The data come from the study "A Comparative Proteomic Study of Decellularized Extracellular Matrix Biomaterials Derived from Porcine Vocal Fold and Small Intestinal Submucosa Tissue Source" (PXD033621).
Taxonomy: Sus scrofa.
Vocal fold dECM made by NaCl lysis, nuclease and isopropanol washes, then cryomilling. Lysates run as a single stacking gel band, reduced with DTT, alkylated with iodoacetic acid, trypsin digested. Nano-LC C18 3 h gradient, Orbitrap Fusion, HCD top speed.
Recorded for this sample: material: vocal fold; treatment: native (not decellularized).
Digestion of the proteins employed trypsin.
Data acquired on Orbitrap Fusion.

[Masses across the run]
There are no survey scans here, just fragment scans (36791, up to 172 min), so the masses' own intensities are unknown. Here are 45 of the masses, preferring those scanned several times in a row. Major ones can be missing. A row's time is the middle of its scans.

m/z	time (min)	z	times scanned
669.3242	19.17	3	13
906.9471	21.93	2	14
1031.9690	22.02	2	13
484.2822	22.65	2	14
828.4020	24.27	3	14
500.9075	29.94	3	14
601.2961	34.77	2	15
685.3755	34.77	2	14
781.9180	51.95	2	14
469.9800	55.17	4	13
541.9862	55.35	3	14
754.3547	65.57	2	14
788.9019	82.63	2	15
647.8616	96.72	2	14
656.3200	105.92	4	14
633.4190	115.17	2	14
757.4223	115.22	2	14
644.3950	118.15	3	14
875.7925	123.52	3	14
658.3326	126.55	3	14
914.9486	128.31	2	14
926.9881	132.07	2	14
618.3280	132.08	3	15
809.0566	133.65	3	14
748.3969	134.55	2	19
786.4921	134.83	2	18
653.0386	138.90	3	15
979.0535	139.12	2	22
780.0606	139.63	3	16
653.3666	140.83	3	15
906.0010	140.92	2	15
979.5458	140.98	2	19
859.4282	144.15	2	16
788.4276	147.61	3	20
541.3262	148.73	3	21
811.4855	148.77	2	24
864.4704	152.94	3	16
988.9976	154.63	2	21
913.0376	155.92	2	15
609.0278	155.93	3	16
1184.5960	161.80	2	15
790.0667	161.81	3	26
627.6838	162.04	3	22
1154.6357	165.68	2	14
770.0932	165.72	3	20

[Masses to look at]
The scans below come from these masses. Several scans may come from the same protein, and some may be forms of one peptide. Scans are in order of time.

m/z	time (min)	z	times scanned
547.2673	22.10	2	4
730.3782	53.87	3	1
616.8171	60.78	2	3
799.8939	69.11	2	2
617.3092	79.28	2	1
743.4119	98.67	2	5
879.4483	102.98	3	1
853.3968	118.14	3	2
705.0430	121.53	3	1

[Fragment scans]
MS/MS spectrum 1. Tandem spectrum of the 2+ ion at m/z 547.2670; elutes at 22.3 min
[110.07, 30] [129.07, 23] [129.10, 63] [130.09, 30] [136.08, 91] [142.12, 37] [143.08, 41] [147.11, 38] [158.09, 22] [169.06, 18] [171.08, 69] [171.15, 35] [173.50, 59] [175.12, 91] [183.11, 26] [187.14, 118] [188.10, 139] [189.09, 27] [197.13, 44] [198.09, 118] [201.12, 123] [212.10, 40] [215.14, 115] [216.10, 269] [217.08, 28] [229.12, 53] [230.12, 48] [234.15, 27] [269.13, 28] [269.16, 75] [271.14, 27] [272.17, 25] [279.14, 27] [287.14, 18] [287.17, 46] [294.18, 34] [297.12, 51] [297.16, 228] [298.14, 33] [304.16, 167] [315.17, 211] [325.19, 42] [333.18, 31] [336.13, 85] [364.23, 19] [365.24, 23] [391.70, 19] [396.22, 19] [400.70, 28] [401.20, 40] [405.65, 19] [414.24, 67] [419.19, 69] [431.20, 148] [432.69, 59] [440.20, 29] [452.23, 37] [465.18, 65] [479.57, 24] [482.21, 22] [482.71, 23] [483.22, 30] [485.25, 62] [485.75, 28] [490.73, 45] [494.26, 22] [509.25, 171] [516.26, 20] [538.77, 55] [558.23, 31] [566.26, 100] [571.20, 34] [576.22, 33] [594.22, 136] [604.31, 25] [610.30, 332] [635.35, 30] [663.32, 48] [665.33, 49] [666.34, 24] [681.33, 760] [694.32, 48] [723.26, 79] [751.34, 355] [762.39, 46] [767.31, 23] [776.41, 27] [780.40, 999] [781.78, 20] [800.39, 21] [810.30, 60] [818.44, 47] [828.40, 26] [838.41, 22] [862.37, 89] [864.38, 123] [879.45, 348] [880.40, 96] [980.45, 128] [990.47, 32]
Possible identities:
1) ITQGQFDER 99%
Source protein: Creatine kinase S-type, mitochondrial (CKMT2, A0A8D0TDG9)
Interpreted peaks: 175.12 is y_1; 304.16 is y_2; 419.19 is y_3; 566.26 is y_4; 694.32 is y_5; 751.34 is y_6; 440.20 is y_7++; 980.45 is y_8; 490.73 is y_8++; 215.14 is b_2; 158.09 is y_1-NH3; 287.14 is y_2-NH3; 862.37 is y_7-NH3; 431.20 is y_7-H2O++; 482.21 is y_8-NH3++; 197.13 is b_2-H2O; 325.19 is b_3-H2O; 187.14 is a_2; 482.71 is y_8-NH3++ isotope
Probable second peptide in the scan: NTVVATGGYGR, 2+, precursor 547.78. Ions: 216.10 is b_2; 315.17 is b_3; 414.24 is b_4; 452.23 is y_4; 509.25 is y_5; 610.30 is y_6; 681.33 is y_7; 780.40 is y_8

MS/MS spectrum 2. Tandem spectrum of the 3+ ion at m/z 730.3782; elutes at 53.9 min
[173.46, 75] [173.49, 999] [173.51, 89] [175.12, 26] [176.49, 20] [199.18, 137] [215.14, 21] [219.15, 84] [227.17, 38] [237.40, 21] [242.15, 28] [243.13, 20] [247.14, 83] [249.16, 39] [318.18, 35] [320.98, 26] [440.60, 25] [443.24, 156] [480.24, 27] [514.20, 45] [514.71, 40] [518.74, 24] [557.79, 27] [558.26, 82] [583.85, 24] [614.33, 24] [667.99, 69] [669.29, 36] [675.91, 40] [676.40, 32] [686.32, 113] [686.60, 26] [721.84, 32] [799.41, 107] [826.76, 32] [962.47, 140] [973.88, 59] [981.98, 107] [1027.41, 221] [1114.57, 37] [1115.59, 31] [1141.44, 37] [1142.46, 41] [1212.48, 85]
Possible identities:
1) LISVDKEQSNIYLQN(+0.98)GPNR 90%
Source protein: Ceruloplasmin (I3VKE6)
Interpreted peaks: 175.12 is y_1; 443.24 is y_4; 558.26 is y_5; 686.32 is y_6; 799.41 is y_7; 962.47 is y_8; 981.98 is y_17++; 227.17 is b_2; 1114.57 is b_10; 557.79 is b_10++; 614.33 is b_11++; 669.29 is y_6-NH3; 199.18 is a_2

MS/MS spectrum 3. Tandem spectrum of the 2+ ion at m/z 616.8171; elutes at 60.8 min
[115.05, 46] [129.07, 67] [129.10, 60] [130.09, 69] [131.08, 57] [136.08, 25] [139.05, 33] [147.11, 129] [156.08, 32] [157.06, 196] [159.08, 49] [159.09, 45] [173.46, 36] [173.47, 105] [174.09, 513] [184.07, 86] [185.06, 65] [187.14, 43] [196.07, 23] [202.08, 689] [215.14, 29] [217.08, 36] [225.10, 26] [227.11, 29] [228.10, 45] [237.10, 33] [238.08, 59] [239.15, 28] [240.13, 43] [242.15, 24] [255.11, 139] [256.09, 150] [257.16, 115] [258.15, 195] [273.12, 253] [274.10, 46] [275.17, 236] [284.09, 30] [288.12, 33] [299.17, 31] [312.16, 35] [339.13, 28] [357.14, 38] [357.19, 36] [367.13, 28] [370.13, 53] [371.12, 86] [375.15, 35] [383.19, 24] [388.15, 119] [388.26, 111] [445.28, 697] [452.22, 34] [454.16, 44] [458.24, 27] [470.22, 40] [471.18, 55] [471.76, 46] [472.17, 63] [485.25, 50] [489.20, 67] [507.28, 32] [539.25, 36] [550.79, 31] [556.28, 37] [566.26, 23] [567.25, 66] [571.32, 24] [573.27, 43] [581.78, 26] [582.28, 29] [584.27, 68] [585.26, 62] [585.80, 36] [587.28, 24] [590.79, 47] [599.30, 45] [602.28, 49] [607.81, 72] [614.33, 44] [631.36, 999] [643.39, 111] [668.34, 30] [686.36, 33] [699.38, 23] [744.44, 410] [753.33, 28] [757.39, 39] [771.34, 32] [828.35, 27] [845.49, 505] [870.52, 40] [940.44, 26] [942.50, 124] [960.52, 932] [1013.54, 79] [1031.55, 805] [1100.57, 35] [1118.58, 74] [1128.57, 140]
Possible identities:
1) NSADTLWGIQK 99%
Source protein: Ceruloplasmin (I3VKE6)
Interpreted peaks: 147.11 is y_1; 275.17 is y_2; 388.26 is y_3; 445.28 is y_4; 631.36 is y_5; 744.44 is y_6; 845.49 is y_7; 960.52 is y_8; 1031.55 is y_9; 1118.58 is y_10; 202.08 is b_2; 273.12 is b_3; 388.15 is b_4; 489.20 is b_5; 602.28 is b_6; 129.10 is y_1-H2O; 130.09 is y_1-NH3; 257.16 is y_2-H2O; 258.15 is y_2-NH3; 614.33 is y_5-NH3; 942.50 is y_8-H2O; 471.76 is y_8-H2O++; 1013.54 is y_9-H2O; 507.28 is y_9-H2O++; 1100.57 is y_10-H2O; 550.79 is y_10-H2O++; 184.07 is b_2-H2O; 185.06 is b_2-NH3; 255.11 is b_3-H2O; 256.09 is b_3-NH3; 370.13 is b_4-H2O; 371.12 is b_4-NH3; 471.18 is b_5-H2O; 472.17 is b_5-NH3; 584.27 is b_6-H2O; 828.35 is b_8-NH3; 174.09 is a_2; 607.81 is prec-H2O++; 131.08 is SA-CO internal; 159.08 is SA internal; 187.14 is TL-CO internal; 215.14 is TL internal; 217.08 is DT internal; 242.15 is IQ internal; 274.10 is SAD internal; 288.12 is ADT internal; 299.17 is GIQ internal; 357.19 is LWG internal; 375.15 is SADT internal; 458.24 is TLWG internal; 485.25 is WGIQ internal; 159.09 is imm(W)

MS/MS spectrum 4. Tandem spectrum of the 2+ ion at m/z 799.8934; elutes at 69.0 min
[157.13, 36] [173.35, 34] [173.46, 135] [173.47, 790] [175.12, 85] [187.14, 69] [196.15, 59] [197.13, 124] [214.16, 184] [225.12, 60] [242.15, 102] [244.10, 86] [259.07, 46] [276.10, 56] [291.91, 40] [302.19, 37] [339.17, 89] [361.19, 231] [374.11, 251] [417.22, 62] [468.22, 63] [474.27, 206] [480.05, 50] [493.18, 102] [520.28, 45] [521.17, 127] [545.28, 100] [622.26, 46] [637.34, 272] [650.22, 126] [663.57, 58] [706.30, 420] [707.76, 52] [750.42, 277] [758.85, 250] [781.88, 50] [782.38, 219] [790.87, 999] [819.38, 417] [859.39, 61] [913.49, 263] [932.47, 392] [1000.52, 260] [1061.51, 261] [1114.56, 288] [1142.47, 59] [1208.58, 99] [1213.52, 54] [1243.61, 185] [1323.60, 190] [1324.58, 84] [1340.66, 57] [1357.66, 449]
Possible identities:
1) QLNENSYLYLGER 99%
Source protein: Ceruloplasmin (I3VKE6)
Interpreted peaks: 175.12 is y_1; 361.19 is y_3; 474.27 is y_4; 637.34 is y_5; 750.42 is y_6; 913.49 is y_7; 1000.52 is y_8; 1114.56 is y_9; 1243.61 is y_10; 1357.66 is y_11; 242.15 is b_2; 225.12 is b_2-NH3; 339.17 is b_3-NH3; 468.22 is b_4-NH3; 214.16 is a_2
Probable second peptide in the scan: QM(+15.99)DFELLC(+58.01)QNGAR, 2+, precursor 799.85. Ions: 276.10 is b_2; 417.22 is y_4; 706.30 is y_6; 819.38 is y_7; 932.47 is y_8; 1061.51 is y_9; 1208.58 is y_10; 1323.60 is y_11

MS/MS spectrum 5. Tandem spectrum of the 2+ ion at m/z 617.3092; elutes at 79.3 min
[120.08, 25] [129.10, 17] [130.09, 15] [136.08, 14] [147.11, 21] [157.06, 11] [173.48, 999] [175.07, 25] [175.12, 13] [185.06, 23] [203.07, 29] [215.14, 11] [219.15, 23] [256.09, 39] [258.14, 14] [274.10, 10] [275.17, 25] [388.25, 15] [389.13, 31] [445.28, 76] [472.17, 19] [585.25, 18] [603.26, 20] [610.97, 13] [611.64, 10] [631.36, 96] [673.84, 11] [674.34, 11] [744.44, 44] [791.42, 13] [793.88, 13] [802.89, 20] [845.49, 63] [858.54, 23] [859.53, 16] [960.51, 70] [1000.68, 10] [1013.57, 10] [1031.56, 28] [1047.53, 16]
Against scan 3, this peptide measures about 0.98 Da heavier. The peaks in common include that scan's y_2, y_3, y_4, y_5, y_6, y_7, y_8 and y_9. Shifted by that mass: that scan's b_2 to 203.07, b_3 to 274.10, b_4 to 389.13, b_6 to 603.26.
Possible identities:
1) N(+0.98)SADTLWGIQK 98%
Source protein: Ceruloplasmin (I3VKE6)
Interpreted peaks: 147.11 is y_1; 275.17 is y_2; 388.25 is y_3; 445.28 is y_4; 631.36 is y_5; 744.44 is y_6; 845.49 is y_7; 960.51 is y_8; 1031.56 is y_9; 203.07 is b_2; 274.10 is b_3; 389.13 is b_4; 603.26 is b_6; 129.10 is y_1-H2O; 130.09 is y_1-NH3; 258.14 is y_2-NH3; 185.06 is b_2-H2O; 256.09 is b_3-H2O; 472.17 is b_5-H2O; 585.25 is b_6-H2O; 175.07 is a_2

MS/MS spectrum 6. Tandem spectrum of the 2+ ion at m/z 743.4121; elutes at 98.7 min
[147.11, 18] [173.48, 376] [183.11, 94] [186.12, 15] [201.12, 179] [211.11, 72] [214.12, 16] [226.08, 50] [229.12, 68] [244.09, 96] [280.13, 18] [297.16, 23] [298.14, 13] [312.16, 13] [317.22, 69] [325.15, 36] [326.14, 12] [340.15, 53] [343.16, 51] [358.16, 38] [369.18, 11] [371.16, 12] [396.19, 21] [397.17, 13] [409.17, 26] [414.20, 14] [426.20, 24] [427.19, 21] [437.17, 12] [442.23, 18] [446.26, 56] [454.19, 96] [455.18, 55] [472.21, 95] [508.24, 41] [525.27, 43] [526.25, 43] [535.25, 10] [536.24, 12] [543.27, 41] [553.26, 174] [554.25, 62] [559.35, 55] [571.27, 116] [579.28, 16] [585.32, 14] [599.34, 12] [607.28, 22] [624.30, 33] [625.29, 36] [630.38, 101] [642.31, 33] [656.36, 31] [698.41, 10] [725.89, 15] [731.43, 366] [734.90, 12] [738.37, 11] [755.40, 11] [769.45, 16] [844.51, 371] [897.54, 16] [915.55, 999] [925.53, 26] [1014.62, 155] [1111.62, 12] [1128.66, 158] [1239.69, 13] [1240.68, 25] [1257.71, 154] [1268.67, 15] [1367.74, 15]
Possible identities:
1) EVENVAITALEGLK 99%
Source protein: Creatine kinase S-type, mitochondrial (CKMT2, A0A8D0TDG9)
Interpreted peaks: 147.11 is y_1; 317.22 is y_3; 446.26 is y_4; 559.35 is y_5; 630.38 is y_6; 731.43 is y_7; 844.51 is y_8; 915.55 is y_9; 1014.62 is y_10; 1128.66 is y_11; 1257.71 is y_12; 229.12 is b_2; 358.16 is b_3; 472.21 is b_4; 571.27 is b_5; 642.31 is b_6; 755.40 is b_7; 897.54 is y_9-H2O; 1239.69 is y_12-H2O; 1240.68 is y_12-NH3; 211.11 is b_2-H2O; 340.15 is b_3-H2O; 454.19 is b_4-H2O; 455.18 is b_4-NH3; 553.26 is b_5-H2O; 624.30 is b_6-H2O; 625.29 is b_6-NH3; 738.37 is b_7-NH3; 201.12 is a_2; 734.90 is prec-NH3++; 186.12 is NV-CO internal; 214.12 is NV internal; 226.08 is EN-H2O internal; 244.09 is EN internal; 325.15 is VEN-H2O internal; 343.16 is VEN internal; 414.20 is ENVA internal; 442.23 is VENV internal

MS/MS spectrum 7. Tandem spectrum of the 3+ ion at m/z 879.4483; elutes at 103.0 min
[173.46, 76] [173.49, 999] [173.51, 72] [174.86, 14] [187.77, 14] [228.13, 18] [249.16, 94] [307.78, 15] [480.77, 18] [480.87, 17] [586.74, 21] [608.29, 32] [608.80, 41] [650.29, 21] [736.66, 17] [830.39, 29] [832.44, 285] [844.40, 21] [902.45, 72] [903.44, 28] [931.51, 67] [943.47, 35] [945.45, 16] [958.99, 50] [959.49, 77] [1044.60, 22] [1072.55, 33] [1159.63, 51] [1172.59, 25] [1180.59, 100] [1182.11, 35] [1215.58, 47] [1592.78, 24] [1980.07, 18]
Possible identities:
1) VQETGDTVISNAYVDLVPTSDTLAK 90%
Source protein: Peroxisomal multifunctional enzyme type 2 (A0A8D1VGU5)
Interpreted peaks: 832.44 is y_8; 931.51 is y_9; 1044.60 is y_10; 1159.63 is y_11; 228.13 is b_2; 830.39 is b_8; 943.47 is b_9; 1215.58 is b_12

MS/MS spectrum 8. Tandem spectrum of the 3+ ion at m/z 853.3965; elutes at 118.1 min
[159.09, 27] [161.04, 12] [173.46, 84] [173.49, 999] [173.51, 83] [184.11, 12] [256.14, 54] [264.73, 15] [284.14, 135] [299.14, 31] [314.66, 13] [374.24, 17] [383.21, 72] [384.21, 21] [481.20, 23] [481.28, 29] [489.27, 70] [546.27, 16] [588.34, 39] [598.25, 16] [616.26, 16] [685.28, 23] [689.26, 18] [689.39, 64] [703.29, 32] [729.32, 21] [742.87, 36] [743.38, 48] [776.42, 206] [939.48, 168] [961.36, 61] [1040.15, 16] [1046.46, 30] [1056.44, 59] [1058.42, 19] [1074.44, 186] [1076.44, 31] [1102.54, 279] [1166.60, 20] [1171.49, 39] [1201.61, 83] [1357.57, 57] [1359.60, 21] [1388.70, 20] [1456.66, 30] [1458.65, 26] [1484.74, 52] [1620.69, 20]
Possible identities:
1) SGAGIDDSPC(+58.01)IPWVYYSTVDQVK 99%
Source protein: Ceruloplasmin (I3VKE6)
Interpreted peaks: 374.24 is y_3; 489.27 is y_4; 588.34 is y_5; 689.39 is y_6; 776.42 is y_7; 939.48 is y_8; 1102.54 is y_9; 1201.61 is y_10; 1484.74 is y_12; 742.87 is y_12++; 616.26 is b_7; 703.29 is b_8; 961.36 is b_10; 1074.44 is b_11; 1171.49 is b_12; 1357.57 is b_13; 598.25 is b_7-H2O; 685.28 is b_8-H2O; 1056.44 is b_11-H2O; 256.14 is PW-CO internal; 284.14 is PW internal; 383.21 is PWV internal; 546.27 is PWVY internal; 159.09 is imm(W); 743.38 is y_12++ isotope

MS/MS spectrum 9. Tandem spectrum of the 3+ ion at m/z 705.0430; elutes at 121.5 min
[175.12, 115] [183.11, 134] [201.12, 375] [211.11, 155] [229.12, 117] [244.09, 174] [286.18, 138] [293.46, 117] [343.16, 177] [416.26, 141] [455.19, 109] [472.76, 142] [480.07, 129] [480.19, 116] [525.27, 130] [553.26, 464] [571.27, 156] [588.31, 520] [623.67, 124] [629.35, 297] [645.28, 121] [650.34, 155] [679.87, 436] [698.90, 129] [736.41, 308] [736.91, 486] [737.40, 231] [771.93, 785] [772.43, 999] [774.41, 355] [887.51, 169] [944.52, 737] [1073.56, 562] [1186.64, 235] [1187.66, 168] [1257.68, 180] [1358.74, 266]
Compared with scan 6, the neutral mass is about 627.30 Da heavier. Shared peaks include scan 6's b_2 and b_5. Moved by the same mass: that scan's y_1 to 774.41 (y_7 here), y_3 to 944.52 (y_9 here), y_4 to 1073.56 (y_10 here), y_5 to 1186.64 (y_11 here), y_6 to 1257.68 (y_12 here).
Possible identities:
1) EVENVAITALEGLK(+58.01)GDLAGR 75%
2) anything else 25%
Source protein: Creatine kinase S-type, mitochondrial (CKMT2, A0A8D0TDG9), if the peptide is right
Interpreted peaks: 175.12 is y_1; 416.26 is y_4; 588.31 is y_6; 774.41 is y_7; 887.51 is y_8; 944.52 is y_9; 472.76 is y_9++; 1073.56 is y_10; 1186.64 is y_11; 1257.68 is y_12; 629.35 is y_12++; 1358.74 is y_13; 679.87 is y_13++; 736.41 is y_14++; 771.93 is y_15++; 229.12 is b_2; 571.27 is b_5; 211.11 is b_2-H2O; 455.19 is b_4-NH3; 553.26 is b_5-H2O; 201.12 is a_2; 244.09 is EN internal; 286.18 is AIT internal; 343.16 is VEN internal; 736.91 is y_14++ isotope; 772.43 is y_15++ isotope

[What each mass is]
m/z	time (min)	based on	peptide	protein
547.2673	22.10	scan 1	ITQGQFDER	CKMT2
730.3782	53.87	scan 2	LISVDKEQSNIYLQN(+0.98)GPNR	Ceruloplasmin (I3VKE6)
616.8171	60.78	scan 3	NSADTLWGIQK	Ceruloplasmin (I3VKE6)
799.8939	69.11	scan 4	QLNENSYLYLGER	Ceruloplasmin (I3VKE6)
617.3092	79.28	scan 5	N(+0.98)SADTLWGIQK	Ceruloplasmin (I3VKE6)
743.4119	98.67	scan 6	EVENVAITALEGLK	CKMT2
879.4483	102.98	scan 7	VQETGDTVISNAYVDLVPTSDTLAK	Peroxisomal multifunctional enzyme type 2 (A0A8D1VGU5)
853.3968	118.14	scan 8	SGAGIDDSPC(+58.01)IPWVYYSTVDQVK	Ceruloplasmin (I3VKE6)
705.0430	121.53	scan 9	EVENVAITALEGLK(+58.01)GDLAGR (uncertain)	CKMT2, if the peptide is right

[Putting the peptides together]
- Scans 1 and 6: 2 peptides of Creatine kinase S-type, mitochondrial (CKMT2, A0A8D0TDG9). These scans cover residues 226-234 and 263-276 of its 493 residues. Scan 9 may belong here too.
- Scans 2, 3, 4, 5 and 8: 4 peptides of Ceruloplasmin (I3VKE6). These scans cover residues 44-62, 720-732, 865-887 and 1085-1095 of its 1100 residues.